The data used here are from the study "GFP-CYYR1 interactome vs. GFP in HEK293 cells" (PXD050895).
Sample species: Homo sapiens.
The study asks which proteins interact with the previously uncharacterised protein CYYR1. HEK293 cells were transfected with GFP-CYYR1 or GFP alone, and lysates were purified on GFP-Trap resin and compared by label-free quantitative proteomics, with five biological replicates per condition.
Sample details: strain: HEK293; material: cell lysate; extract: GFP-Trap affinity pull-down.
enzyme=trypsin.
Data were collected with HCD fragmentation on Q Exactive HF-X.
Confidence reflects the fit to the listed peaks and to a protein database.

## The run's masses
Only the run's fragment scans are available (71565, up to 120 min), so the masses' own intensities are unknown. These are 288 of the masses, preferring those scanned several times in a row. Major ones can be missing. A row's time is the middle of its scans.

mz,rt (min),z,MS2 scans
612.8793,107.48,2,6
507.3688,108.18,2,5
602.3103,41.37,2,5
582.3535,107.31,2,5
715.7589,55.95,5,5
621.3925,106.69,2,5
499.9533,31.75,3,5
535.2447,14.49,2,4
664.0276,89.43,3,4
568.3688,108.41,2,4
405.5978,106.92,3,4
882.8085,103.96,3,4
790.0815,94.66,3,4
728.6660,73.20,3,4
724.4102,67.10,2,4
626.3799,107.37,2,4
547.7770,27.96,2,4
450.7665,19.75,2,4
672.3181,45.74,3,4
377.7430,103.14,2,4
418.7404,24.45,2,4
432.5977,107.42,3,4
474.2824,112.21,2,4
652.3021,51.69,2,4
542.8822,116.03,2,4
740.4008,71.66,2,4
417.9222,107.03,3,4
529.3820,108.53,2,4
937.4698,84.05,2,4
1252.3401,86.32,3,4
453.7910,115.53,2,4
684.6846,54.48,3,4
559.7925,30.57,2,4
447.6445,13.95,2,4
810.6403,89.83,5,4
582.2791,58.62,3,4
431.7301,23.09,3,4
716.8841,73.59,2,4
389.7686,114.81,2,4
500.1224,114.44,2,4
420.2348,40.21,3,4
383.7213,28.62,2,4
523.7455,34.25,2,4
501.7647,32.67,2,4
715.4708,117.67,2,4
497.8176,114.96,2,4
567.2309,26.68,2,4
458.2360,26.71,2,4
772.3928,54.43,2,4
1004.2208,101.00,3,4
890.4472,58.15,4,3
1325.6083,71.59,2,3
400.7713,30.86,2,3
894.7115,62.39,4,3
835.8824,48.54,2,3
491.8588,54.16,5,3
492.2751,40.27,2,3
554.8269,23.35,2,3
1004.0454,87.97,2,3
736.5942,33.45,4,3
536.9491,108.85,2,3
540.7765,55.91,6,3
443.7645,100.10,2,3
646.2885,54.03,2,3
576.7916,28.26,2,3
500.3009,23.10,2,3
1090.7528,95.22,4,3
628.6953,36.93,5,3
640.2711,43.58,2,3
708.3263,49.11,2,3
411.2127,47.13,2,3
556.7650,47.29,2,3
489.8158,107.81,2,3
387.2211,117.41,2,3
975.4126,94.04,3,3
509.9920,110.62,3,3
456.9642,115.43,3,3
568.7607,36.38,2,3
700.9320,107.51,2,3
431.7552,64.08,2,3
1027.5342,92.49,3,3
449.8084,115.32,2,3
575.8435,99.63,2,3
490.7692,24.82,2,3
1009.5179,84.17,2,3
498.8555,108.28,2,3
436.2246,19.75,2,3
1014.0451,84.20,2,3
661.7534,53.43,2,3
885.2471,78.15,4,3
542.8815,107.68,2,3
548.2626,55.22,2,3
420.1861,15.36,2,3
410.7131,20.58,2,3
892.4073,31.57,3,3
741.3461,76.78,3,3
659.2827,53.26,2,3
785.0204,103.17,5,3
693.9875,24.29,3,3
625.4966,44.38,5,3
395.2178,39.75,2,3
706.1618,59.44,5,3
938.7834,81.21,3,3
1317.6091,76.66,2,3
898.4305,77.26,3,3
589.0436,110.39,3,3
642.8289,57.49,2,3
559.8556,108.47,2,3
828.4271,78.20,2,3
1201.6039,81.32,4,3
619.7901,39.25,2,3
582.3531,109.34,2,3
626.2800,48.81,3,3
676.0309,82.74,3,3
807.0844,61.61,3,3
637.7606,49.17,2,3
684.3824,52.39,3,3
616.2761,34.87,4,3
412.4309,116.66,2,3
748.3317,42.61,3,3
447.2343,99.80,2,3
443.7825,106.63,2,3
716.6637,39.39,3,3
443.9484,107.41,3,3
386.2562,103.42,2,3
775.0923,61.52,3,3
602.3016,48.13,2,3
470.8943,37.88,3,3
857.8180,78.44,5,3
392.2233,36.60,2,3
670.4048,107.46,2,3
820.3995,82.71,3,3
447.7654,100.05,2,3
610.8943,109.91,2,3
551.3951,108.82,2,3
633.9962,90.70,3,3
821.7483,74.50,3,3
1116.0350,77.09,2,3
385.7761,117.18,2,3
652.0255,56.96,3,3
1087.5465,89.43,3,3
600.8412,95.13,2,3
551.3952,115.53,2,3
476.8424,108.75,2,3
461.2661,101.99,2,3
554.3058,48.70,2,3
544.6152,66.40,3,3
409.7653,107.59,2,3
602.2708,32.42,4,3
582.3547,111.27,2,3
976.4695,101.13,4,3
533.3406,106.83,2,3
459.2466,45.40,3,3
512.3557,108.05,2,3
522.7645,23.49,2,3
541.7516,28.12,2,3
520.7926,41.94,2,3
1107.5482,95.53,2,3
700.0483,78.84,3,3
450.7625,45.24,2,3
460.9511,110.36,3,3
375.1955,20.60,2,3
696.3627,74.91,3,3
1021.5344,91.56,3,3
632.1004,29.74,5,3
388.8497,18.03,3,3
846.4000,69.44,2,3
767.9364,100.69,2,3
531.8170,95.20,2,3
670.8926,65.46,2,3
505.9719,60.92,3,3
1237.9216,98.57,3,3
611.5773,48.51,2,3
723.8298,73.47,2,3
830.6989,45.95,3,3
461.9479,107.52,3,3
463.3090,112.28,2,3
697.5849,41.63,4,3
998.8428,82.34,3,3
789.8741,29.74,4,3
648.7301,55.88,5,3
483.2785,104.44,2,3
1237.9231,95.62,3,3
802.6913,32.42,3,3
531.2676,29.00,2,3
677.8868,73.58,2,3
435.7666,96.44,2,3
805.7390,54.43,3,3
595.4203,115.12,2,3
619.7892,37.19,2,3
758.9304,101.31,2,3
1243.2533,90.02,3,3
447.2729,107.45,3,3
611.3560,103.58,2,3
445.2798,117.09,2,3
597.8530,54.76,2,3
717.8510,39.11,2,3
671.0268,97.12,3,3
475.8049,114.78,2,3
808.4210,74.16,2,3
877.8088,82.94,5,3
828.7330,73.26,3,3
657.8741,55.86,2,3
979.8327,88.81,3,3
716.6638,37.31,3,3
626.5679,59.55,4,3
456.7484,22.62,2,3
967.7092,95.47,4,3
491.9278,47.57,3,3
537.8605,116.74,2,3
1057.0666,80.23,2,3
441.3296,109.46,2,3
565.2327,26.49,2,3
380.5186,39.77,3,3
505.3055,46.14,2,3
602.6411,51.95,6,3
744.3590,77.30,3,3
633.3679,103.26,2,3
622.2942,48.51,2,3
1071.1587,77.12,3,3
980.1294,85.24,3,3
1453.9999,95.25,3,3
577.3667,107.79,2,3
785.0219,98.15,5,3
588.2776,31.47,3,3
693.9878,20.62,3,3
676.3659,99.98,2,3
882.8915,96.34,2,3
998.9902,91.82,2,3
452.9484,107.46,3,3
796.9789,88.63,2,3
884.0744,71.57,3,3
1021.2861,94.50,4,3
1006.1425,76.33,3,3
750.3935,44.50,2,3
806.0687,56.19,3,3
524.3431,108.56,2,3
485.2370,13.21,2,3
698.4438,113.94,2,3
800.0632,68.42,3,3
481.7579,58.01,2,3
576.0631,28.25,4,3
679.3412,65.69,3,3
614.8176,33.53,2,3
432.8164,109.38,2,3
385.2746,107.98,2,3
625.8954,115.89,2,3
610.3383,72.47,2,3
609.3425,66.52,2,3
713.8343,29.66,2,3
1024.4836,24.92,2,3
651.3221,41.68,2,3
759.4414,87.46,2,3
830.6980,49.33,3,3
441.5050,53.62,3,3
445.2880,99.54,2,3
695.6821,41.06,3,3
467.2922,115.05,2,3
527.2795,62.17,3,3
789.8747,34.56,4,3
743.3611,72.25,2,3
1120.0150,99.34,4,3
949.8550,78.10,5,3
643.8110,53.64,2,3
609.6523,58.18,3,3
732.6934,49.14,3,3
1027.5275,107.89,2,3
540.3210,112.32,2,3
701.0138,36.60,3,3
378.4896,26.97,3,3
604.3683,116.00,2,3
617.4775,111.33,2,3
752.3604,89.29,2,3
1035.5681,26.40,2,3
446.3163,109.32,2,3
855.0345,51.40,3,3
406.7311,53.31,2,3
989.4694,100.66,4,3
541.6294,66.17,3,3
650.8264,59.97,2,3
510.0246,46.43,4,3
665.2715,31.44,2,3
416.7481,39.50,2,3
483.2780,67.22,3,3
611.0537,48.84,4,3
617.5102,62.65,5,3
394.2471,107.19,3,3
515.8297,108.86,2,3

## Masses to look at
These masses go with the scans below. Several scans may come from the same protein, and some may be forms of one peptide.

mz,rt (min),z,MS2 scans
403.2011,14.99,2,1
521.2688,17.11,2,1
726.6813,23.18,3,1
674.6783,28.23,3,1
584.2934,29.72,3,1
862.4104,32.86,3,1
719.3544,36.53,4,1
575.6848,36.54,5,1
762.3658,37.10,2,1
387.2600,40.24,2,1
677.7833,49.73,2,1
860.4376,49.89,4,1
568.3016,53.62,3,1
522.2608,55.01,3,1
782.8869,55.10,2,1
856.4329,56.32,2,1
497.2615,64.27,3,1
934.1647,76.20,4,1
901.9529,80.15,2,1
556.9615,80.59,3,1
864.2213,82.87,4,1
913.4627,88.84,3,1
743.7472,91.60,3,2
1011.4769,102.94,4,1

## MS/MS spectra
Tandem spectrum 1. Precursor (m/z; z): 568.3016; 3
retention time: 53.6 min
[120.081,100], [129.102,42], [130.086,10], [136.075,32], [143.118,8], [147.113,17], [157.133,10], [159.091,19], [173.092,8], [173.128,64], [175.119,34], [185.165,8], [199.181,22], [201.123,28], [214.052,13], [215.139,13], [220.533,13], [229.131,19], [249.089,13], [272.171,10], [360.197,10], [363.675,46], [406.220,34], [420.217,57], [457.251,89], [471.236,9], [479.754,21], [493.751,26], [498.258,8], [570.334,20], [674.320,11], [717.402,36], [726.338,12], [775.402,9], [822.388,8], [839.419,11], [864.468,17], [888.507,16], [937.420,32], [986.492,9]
Best match: GRFHGGNLFFLPGGAR
Confidence: 99%
Fragment assignments:
120.081	Imm-F
175.119	y1
229.131	y5^2
360.197	y4
363.675	b7^2
420.217	b8^2
457.251	y5
493.751	b9^2
498.258	b4
570.334	y6
717.402	y7
726.338	b7
822.388	b8-NH3
839.419	b8
864.468	y8
986.492	b9

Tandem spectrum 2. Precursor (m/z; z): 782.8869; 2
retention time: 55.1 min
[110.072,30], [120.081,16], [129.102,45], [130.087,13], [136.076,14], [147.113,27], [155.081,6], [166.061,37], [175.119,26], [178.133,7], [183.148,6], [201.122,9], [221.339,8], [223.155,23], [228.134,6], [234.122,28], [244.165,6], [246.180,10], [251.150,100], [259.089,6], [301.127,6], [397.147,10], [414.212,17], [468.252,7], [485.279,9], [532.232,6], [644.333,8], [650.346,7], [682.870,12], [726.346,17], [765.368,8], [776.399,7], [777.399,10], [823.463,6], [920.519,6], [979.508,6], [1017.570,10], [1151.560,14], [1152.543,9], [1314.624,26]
Best match: LHYGDLTDSTCLVK
Confidence: 99%
Fragment assignments:
110.072	Imm-H
129.102	y1-H2O
130.087	y1-NH3
136.076	Imm-Y
147.113	y1
223.155	a2
246.180	y2
251.150	b2
301.127	internal-HY
414.212	b3
650.346	y6
726.346	y13^2
765.368	y7
979.508	y9
1151.560	y11
1314.624	y12

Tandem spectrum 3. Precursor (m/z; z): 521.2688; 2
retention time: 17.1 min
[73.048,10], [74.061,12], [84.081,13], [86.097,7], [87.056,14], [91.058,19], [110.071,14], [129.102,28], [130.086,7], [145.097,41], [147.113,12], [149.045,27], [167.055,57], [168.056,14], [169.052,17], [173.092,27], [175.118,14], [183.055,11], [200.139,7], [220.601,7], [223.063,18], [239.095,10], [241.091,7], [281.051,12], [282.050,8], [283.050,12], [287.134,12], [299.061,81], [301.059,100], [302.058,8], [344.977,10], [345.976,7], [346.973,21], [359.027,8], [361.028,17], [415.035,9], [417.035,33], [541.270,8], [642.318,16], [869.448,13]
Best match: TANLTGHAEK
Confidence: 99%
Fragment assignments:
74.061	a1
84.081	Imm-K-NH3
86.097	Imm-L/I
87.056	Imm-N
110.071	Imm-H
129.102	y1-H2O
130.086	y1-NH3
145.097	a2
147.113	y1
173.092	b2
287.134	b3
541.270	y5
642.318	y6
869.448	y8

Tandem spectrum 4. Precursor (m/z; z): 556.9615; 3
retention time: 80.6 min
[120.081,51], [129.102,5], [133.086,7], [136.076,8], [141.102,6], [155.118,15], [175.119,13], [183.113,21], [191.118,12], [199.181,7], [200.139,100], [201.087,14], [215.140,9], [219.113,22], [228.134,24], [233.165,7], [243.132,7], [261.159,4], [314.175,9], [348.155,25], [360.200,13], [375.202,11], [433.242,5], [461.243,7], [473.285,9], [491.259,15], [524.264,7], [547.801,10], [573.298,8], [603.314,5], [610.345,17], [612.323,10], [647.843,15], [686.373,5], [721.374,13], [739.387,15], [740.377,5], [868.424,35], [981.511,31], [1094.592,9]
Best match: NLFAEIIEEHLANR
Confidence: 99%
Fragment assignments:
120.081	Imm-F
175.119	y1
191.118	internal-FA-CO
200.139	a2
201.087	internal-AE
215.140	internal-EI-CO
219.113	internal-FA
228.134	b2
233.165	internal-LF-CO
243.132	internal-EI
261.159	internal-LF
348.155	internal-FAE
360.200	y3
375.202	b3
461.243	internal-LFAE
473.285	y4
491.259	y8^2
547.801	y9^2
603.314	y10-H2O^2
610.345	y5
612.323	y10^2
647.843	y11^2
721.374	y12^2
739.387	y6
868.424	y7
981.511	y8
1094.592	y9

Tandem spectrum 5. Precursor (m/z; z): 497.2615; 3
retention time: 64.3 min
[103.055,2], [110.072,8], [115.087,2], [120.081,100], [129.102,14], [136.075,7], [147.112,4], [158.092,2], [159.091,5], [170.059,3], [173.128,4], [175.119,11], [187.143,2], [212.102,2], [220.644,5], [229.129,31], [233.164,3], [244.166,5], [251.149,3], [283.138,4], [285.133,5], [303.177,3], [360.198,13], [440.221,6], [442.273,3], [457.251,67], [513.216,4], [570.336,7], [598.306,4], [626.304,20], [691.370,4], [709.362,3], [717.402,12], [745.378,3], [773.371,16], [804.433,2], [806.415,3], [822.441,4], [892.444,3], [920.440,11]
Relative to scan 1, the neutral mass is about 213.12 Da lighter. The peaks in common include scan 1's y1, y4, y5, y5^2, y6 and y7. Moved by the same mass: that scan's b4 to 285.133 (b2 here), b7 to 513.216 (b5 here), b8 to 626.304 (b6 here), b9 to 773.371 (b7 here).
Best match: FHGGNLFFLPGGAR
Confidence: 99%
Fragment assignments:
110.072	Imm-H
120.081	Imm-F
158.092	y1-NH3
175.119	y1
212.102	internal-PGG
229.129	y5^2
283.138	internal-PGGA
285.133	b2
303.177	y3
360.198	y4
440.221	y5-NH3
457.251	y5
513.216	b5
570.336	y6
598.306	a6
626.304	b6
717.402	y7
745.378	a7
773.371	b7
892.444	a8
920.440	b8

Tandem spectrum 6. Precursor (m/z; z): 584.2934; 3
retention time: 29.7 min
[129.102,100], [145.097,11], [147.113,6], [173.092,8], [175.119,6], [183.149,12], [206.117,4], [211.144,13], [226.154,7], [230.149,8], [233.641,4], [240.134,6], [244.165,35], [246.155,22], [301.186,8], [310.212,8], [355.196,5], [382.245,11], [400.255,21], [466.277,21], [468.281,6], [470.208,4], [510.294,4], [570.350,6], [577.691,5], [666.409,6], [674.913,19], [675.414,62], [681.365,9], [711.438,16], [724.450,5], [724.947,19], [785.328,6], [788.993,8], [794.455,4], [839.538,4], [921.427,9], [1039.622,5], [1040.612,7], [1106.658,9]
Best match: ARGGCPGGEATLSQPPPR
Confidence: 90%
Fragment assignments:
175.119	y1
233.641	y4^2
466.277	y4
470.208	b11-H2O^2
681.365	y6
785.328	b9
794.455	y7
Another precursor seems to contribute: ATKVPLVAEKPLKEPK [z=3] - y1 147.113, b2 173.092, y2 244.165, b3 301.186, b4 400.255, y6 711.438, y7 839.538

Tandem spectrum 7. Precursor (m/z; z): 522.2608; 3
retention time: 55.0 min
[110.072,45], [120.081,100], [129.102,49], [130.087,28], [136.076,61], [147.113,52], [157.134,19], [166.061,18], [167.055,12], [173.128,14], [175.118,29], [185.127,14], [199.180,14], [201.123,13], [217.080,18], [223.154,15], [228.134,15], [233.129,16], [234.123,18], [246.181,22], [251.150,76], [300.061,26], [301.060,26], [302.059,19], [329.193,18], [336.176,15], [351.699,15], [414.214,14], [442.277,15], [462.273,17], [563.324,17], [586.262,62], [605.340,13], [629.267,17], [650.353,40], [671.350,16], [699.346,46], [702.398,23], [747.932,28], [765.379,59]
Same neutral mass as scan 2, at another charge and at about the same time. Shared peaks include scan 2's b2, b3, y1, y2, y6 and y7.
Best match: LHYGDLTDSTCLVK
Confidence: 99%
Fragment assignments:
110.072	Imm-H
129.102	y1-H2O
130.087	y1-NH3
136.076	Imm-Y
147.113	y1
217.080	internal-TD
223.154	a2
246.181	y2
251.150	b2
414.214	b3
462.273	y4
563.324	y5
586.262	b5
650.353	y6
671.350	a6
699.346	b6
765.379	y7

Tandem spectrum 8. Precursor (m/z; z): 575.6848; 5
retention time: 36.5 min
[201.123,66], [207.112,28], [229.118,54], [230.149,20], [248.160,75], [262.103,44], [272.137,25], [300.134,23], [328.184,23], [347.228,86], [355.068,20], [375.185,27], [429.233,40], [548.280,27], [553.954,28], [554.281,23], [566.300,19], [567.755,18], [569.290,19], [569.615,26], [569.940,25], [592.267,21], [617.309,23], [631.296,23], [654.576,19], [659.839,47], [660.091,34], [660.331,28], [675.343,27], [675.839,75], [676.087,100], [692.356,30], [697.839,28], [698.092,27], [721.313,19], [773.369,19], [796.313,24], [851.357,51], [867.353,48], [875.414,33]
Best match: SSSFNTGRIEHLYKNPQAHIEGNM(ox)K
Confidence: 60%
Fragment assignments:
230.149	y2-CH4SO
262.103	b3
773.369	y13^2

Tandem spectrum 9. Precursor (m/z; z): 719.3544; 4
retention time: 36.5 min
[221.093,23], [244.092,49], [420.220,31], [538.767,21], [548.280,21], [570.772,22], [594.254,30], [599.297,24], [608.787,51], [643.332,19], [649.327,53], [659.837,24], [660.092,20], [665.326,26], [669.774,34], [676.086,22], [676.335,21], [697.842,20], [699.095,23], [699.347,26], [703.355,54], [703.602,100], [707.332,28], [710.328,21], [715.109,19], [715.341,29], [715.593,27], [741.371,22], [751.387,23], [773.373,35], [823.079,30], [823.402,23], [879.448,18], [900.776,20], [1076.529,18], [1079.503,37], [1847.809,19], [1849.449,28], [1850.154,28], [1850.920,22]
Best match: SSSFNTGRIEHLYKNPQAHIEGNM(ox)K
Confidence: 90%
Fragment assignments:
244.092	b3-H2O
570.772	y10^2
594.254	y5
599.297	y15^3
608.787	b11^2
643.332	y6-CH4SO
665.326	b12^2
676.335	internal-PQAHIE
703.355	precursor-CH4SO^4
703.602	precursor-CH4SO^4 isotope
707.332	y6
741.371	y13-CH4SO^2
773.373	y13^2
823.079	b22^3
900.776	y23^3
1079.503	b10

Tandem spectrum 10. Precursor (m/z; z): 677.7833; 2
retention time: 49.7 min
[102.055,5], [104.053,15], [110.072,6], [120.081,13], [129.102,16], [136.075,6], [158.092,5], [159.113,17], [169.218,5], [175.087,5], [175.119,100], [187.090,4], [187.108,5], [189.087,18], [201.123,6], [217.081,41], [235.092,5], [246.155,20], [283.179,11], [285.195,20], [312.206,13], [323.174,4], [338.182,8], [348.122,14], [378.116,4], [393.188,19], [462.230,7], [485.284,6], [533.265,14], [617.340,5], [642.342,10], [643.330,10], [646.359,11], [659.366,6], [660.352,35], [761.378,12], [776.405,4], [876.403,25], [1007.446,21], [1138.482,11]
Best match: SEMMDDLATDAR
Confidence: 99%
Fragment assignments:
102.055	Imm-E
104.053	Imm-M
158.092	y1-NH3
175.119	y1
189.087	a2
217.081	b2
246.155	y2
348.122	b3
378.116	internal-MMD
462.230	y4
533.265	y5
761.378	y7
876.403	y8
1007.446	y9
1138.482	y10

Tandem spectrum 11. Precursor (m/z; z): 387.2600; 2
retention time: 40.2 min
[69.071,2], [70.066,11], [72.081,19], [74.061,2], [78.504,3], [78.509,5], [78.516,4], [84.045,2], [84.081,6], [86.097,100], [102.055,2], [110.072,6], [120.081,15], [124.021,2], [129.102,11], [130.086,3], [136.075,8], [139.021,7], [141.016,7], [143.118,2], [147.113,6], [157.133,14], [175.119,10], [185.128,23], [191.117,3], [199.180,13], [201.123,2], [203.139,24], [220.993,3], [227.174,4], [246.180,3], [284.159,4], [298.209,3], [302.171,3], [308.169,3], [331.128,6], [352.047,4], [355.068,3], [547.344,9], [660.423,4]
Best match: ILSTLVK
Confidence: 80%
Other contenders: IISTIVK [15%]
Mass alone cannot separate the I and L versions.
Fragment assignments, taking the likeliest candidate:
72.081	Imm-V
74.061	Imm-T
84.081	Imm-K-NH3
86.097	Imm-L/I
129.102	y1-H2O
130.086	y1-NH3
147.113	y1
199.180	a2
201.123	internal-LS
227.174	b2
246.180	y2
284.159	internal-LST-H2O
302.171	internal-LST
547.344	y5
660.423	y6

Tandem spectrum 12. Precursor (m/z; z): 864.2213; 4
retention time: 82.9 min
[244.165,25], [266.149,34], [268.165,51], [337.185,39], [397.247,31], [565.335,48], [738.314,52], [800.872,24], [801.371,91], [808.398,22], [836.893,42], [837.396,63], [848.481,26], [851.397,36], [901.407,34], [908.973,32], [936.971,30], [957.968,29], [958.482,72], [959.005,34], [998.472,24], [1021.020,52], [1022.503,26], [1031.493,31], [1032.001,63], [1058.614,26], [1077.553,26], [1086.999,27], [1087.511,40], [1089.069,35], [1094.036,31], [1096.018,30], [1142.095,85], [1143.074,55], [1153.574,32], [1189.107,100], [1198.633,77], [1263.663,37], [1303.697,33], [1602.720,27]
Best match: LEQLDHRKPSPAQAAETPALELPLPSVPAPAPL
Confidence: 90%
Fragment assignments:
266.149	internal-PAP
268.165	internal-VPA
337.185	internal-PAPA
397.247	y4
565.335	y6
848.481	y9
936.971	b17^2
1021.020	b19^2
1058.614	y11
1077.553	b20^2
1142.095	b21^2
1198.633	b22^2
1303.697	b24^2

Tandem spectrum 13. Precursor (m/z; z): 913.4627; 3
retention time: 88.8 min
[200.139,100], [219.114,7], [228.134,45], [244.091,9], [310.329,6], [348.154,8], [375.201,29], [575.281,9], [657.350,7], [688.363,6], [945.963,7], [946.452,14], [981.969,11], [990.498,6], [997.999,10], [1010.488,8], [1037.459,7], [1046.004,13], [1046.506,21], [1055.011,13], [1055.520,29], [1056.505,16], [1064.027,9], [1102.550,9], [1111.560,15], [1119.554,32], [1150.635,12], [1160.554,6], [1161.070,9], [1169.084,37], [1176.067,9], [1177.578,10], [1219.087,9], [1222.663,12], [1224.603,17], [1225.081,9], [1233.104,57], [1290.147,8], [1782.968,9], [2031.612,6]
Best match: NLFAEIIEEHLANRSQENIDQLAA
Confidence: 90%
Fragment assignments:
200.139	a2
219.114	internal-FA
228.134	b2
244.091	internal-EN
348.154	internal-FAE
375.201	b3
575.281	b5
688.363	b6
997.999	b17^2
1046.004	b18-H2O^2
1046.506	b18-NH3^2
1055.011	b18^2
1055.520	b18^2 isotope
1102.550	b19-H2O^2
1111.560	b19^2
1160.554	b20-NH3^2
1169.084	b20^2
1233.104	b21^2

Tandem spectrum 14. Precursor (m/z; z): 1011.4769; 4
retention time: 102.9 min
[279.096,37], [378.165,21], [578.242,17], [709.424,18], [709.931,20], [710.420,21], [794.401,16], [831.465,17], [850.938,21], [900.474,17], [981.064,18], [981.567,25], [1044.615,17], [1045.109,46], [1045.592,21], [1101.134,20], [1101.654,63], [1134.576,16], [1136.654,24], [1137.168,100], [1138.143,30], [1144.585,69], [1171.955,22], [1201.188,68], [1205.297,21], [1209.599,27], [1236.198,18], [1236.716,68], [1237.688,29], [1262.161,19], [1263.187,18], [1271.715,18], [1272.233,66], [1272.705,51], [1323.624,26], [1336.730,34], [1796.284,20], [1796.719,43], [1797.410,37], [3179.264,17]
Best match: DYVEAMWLM(ox)LQNDEPEDFVIATGEVHSVREFVEK isolated at M+1
Confidence: 40%
Other contenders: DYVEAM(ox)WLMLQNDEPEDFVIATGEVHSVREFVEK isolated at M+1 [20%]
The site of the modification is ambiguous.
Fragment assignments, taking the likeliest candidate:
279.096	b2
378.165	b3
578.242	b5
794.401	y14^2
850.938	y15^2
900.474	y16^2
1144.585	y20^2
1323.624	y23^2

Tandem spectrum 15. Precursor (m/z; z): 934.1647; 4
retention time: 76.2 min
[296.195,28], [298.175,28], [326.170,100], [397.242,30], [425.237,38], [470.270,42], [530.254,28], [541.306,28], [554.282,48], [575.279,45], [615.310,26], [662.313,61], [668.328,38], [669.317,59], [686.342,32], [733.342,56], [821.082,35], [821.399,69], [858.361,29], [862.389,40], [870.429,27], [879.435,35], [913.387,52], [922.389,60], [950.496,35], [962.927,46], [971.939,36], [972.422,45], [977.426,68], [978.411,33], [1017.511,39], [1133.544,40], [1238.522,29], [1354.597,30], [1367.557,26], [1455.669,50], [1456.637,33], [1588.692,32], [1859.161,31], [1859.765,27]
Best match: QSVDGKAPLATGEDDDDEVPDLVENFDEASKNEAN
Confidence: 90%
Fragment assignments:
326.170	internal-EVP
425.237	internal-VPDL
554.282	internal-PDLVE
575.279	y5
615.310	b6
662.313	y6
668.328	b7-H2O
669.317	b7-NH3
686.342	b7
733.342	y7
862.389	y8
913.387	b18-H2O^2
922.389	b18^2
950.496	b10-NH3
962.927	b19-H2O^2
971.939	b19^2
977.426	y9
1238.522	y11
1367.557	y12

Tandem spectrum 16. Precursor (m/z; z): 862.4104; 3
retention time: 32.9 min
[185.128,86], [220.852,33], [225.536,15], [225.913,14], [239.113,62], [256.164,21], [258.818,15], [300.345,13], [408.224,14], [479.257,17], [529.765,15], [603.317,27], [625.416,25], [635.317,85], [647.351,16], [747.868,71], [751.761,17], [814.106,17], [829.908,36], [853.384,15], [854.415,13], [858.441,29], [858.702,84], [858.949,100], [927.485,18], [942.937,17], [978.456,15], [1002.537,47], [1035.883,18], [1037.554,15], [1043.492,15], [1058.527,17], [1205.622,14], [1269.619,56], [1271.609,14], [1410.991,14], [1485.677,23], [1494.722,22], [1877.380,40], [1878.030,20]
Best match: ALASGTEASSTDPGAPGGPGGAEGPM(ox)AKK
Confidence: 90%
Fragment assignments:
185.128	b2
256.164	b3
529.765	y11^2
603.317	y14-CH4SO^2
635.317	y14^2
647.351	y6
747.868	y17^2
942.937	y21^2
978.456	y22^2
1058.527	y11
1205.622	y14-CH4SO
1269.619	y14
1494.722	y17

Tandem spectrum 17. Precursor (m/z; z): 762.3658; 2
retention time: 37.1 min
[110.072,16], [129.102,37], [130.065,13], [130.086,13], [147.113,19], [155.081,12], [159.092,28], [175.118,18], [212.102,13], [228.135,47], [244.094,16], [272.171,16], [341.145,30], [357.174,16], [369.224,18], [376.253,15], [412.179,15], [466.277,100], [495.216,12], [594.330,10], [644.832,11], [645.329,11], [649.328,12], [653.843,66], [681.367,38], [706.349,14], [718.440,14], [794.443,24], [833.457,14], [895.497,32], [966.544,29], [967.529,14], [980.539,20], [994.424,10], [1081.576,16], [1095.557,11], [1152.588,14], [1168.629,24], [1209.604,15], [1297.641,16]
Compared with scan 6, this peptide measures about 227.14 Da lighter. Recurring here: that scan's y1, y4, y6 and y7.
Best match: GGCPGGEATLSQPPPR
Confidence: 99%
Fragment assignments:
155.081	internal-PG
175.118	y1
212.102	internal-PGG
244.094	internal-GGE
272.171	y2
341.145	internal-PGGE
369.224	y3
412.179	internal-PGGEA
466.277	y4
594.330	y5
644.832	y13-H2O^2
645.329	y13-NH3^2
653.843	y13^2
681.367	y6
794.443	y7
895.497	y8
966.544	y9
1152.588	y11
1209.604	y12
Another precursor seems to contribute: LNESTFDTQITKK [z=2] - y1 147.113, b2 228.135, b3 357.174, y3 376.253, y6 718.440, y8 980.539

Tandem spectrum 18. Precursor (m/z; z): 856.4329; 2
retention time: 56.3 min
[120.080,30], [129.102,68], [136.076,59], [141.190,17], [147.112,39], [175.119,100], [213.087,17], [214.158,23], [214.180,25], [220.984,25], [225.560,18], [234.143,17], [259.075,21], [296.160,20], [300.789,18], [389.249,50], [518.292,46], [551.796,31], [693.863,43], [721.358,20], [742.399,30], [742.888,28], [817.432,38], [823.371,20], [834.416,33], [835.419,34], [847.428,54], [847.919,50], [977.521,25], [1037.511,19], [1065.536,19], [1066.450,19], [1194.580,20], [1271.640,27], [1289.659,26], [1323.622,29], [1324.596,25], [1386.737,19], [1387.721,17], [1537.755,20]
Best match: (pyro)-QALQGEREGLEETLR
Confidence: 99%
Fragment assignments:
175.119	y1
296.160	b3
389.249	y3
518.292	y4
551.796	y9^2
742.399	y6-H2O
817.432	y7
847.428	precursor-H2O^2
847.919	precursor-NH3^2
1065.536	b10
1194.580	b11
1271.640	y11-NH3
1323.622	b12
1537.755	b14

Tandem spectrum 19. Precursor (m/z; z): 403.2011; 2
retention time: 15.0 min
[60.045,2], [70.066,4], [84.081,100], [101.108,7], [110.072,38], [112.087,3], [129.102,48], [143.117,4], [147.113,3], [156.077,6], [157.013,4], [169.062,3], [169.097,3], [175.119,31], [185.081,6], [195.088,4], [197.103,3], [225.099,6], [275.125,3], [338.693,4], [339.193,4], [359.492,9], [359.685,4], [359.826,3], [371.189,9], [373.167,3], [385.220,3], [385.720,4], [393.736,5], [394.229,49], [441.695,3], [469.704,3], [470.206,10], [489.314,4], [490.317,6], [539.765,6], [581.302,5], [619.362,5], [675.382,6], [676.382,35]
Best match: SHGYSVR
Confidence: 85%
Fragment assignments:
60.045	a1
110.072	Imm-H
112.087	Imm-R-NH3
175.119	y1
197.103	a2
225.099	b2
359.685	y6^2
581.302	y5

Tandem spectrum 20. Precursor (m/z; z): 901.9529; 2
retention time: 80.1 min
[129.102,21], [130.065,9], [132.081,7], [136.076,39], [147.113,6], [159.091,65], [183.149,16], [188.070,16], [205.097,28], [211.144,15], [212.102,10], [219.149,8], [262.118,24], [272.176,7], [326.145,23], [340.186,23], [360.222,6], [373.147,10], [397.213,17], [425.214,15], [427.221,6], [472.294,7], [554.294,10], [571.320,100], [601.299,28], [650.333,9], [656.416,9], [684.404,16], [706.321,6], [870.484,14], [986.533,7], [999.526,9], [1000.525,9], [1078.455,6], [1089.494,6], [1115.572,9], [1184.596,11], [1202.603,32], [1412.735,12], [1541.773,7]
Best match: KPFVALGSGEESPLEGW
Confidence: 99%
Fragment assignments:
159.091	Imm-W
205.097	y1
262.118	y2
340.186	internal-PLE
373.147	y3-H2O
427.221	internal-ESPL
472.294	b4
601.299	y5
650.333	b13^2
656.416	b6
986.533	b10
1115.572	b11
1184.596	b12-H2O
1202.603	b12
1412.735	b14
1541.773	b15
Another precursor seems to contribute: MSMKEVDEQMLNVQNKNSSYFVEWIPNNVK [z=4] - y1 147.113, y3 360.222, y5 571.320, y6 684.404, b6 706.321, y7 870.484, y8 999.526, b9 1078.455

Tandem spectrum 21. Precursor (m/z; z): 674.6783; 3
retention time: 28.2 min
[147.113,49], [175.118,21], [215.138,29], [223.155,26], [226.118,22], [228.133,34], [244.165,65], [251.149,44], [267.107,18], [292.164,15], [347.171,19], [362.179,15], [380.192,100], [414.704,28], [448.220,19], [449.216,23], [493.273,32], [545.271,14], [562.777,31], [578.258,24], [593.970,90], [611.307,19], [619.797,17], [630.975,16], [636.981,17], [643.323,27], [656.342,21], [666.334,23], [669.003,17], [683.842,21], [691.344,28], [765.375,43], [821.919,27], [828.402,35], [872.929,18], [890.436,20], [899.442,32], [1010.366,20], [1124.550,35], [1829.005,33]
Best match: IEHLYKNPQAHIEGNMK
Confidence: 99%
Fragment assignments:
147.113	y1
215.138	a2
223.155	internal-HL-CO
226.118	internal-PQ
251.149	internal-HL
267.107	internal-EH
292.164	internal-YK
362.179	b3-H2O
380.192	b3
414.704	y7^2
449.216	y4
493.273	b4
562.777	y10^2
578.258	y5
593.970	y15^3
619.797	y11^2
636.981	y16^3
656.342	b5
666.334	b11^2
669.003	precursor-NH3^3
683.842	y12^2
691.344	y6
765.375	y13^2
821.919	y14^2
828.402	y7
872.929	b15^2
890.436	y15^2
899.442	y8
1124.550	y10

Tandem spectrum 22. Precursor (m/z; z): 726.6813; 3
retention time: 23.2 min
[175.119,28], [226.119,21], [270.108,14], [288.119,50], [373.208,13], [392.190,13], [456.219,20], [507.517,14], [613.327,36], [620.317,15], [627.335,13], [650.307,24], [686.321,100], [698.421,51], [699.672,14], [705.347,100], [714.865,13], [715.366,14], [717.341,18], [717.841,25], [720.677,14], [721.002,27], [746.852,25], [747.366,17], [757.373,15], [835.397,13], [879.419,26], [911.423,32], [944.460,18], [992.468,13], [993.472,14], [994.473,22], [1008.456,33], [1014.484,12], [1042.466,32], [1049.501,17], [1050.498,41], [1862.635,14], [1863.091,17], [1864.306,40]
Best match: GGTRGQEPQMKETIM(ox)NQEK
Confidence: 90%
Fragment assignments:
392.190	b8^2
456.219	b9^2
650.307	b12^2
686.321	b7
705.347	precursor-CH4SO^3
720.677	precursor-H2O^3
721.002	precursor-NH3^3
746.852	y12^2
757.373	b14^2
879.419	y7
911.423	b9
944.460	y8-CH4SO
1008.456	y8
1042.466	b10

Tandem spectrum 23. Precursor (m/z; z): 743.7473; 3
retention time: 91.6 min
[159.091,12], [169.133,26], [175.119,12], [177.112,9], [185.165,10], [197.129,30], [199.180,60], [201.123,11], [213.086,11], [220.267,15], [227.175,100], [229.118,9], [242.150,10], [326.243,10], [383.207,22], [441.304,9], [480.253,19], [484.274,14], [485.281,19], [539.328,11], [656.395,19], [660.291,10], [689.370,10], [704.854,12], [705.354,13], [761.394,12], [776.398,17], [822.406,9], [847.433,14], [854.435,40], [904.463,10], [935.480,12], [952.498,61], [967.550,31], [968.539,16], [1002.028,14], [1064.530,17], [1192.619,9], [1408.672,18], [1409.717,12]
Best match: LLVPVWITDKELENVASFR
Confidence: 99%
Fragment assignments:
159.091	Imm-W
169.133	internal-VP-CO
175.119	y1
197.129	internal-VP
199.180	a2
227.175	b2
326.243	b3
383.207	internal-PVW
480.253	y4
704.854	y12^2
705.354	y12^2 isotope
761.394	y13^2
822.406	y7
854.435	y14^2
935.480	y8
952.498	y16^2
1002.028	y17^2
1064.530	y9
1192.619	y10

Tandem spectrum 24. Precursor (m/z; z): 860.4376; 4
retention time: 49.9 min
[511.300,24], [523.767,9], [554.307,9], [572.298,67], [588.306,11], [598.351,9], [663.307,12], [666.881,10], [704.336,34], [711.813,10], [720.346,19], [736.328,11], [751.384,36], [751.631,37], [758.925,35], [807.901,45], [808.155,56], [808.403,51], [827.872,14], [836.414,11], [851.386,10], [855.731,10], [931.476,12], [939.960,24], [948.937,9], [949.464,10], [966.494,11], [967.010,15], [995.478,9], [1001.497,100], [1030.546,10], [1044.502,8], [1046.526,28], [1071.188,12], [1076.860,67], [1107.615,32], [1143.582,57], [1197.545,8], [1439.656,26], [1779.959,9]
Best match: PLPEPSEQEGESVKASQEPSPKPGTEVIPAAPR
Confidence: 90%
Fragment assignments:
511.300	y5
554.307	y11^2
666.881	y13^2
758.925	y15^2
807.901	y31^4
808.155	y31^4 isotope
808.403	y31^4 2nd isotope
966.494	y19^2
1001.497	y29^3
1030.546	y20^2
1044.502	y30^3
1076.860	y31^3
1107.615	y11

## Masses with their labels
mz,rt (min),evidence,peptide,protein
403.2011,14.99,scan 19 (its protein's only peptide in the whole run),SHGYSVR,SLC26A1 (rests on one peptide)
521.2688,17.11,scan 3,TANLTGHAEK,RPS6KA5
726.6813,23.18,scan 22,GGTRGQEPQMKETIM(ox)NQEK,BTF3
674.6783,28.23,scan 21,IEHLYKNPQAHIEGNMK,GMDS
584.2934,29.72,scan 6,ARGGCPGGEATLSQPPPR,BTF3
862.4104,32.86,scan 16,ALASGTEASSTDPGAPGGPGGAEGPM(ox)AKK,UBE2S
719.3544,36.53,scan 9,SSSFNTGRIEHLYKNPQAHIEGNM(ox)K,GMDS
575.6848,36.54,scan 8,SSSFNTGRIEHLYKNPQAHIEGNM(ox)K (uncertain),"GMDS, if the peptide is right"
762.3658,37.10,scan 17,GGCPGGEATLSQPPPR,BTF3
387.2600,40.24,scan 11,ILSTLVK (I or L uncertain),DUS2 (or a close relative)
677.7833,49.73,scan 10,SEMMDDLATDAR,GFER
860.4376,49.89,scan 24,PLPEPSEQEGESVKASQEPSPKPGTEVIPAAPR,FLYWCH2
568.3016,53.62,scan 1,GRFHGGNLFFLPGGAR,GFER
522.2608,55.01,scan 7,LHYGDLTDSTCLVK,GMDS
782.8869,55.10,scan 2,LHYGDLTDSTCLVK,GMDS
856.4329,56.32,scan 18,(pyro)-QALQGEREGLEETLR,NEFL
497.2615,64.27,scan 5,FHGGNLFFLPGGAR,GFER
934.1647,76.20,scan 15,QSVDGKAPLATGEDDDDEVPDLVENFDEASKNEAN,BTF3
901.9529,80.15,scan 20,KPFVALGSGEESPLEGW,DUS2
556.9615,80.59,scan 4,NLFAEIIEEHLANR,HPF1
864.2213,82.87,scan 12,LEQLDHRKPSPAQAAETPALELPLPSVPAPAPL,NELFB
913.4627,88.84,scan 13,NLFAEIIEEHLANRSQENIDQLAA,HPF1
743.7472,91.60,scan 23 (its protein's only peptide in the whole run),LLVPVWITDKELENVASFR,MTMR4 (rests on one peptide)
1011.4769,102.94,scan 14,DYVEAMWLM(ox)LQNDEPEDFVIATGEVHSVREFVEK isolated at M+1 (only a guess),"GMDS, if the peptide is right"

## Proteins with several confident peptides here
- Scans 1, 5 and 10: 3 peptides of FAD-linked sulfhydryl oxidase ALR (GFER, P55789). These scans cover residues 8-35 of its 205 residues.
- Scans 2, 7, 9 and 21: 3 peptides of GDP-mannose 4,6 dehydratase (GMDS, O60547). These scans cover residues 57-95 of its 372 residues. Scans 8 and 14 may belong here too.
- Scans 4 and 13: 2 peptides of Histone PARylation factor 1 (HPF1, Q9NWY4). These scans cover residues 323-346 of its 346 residues.
- Scans 6, 15, 17 and 22: 4 peptides of Transcription factor BTF3 (BTF3, P20290). These scans cover residues 18-54 and 172-206 of its 206 residues.
- Scans 11 and 20: 2 peptides of tRNA-dihydrouridine(20) synthase [NAD(P)+]-like (DUS2, Q9NX74). These scans cover residues 140-146 and 477-493 of its 493 residues. 1 of the peptides could also come from a close relative.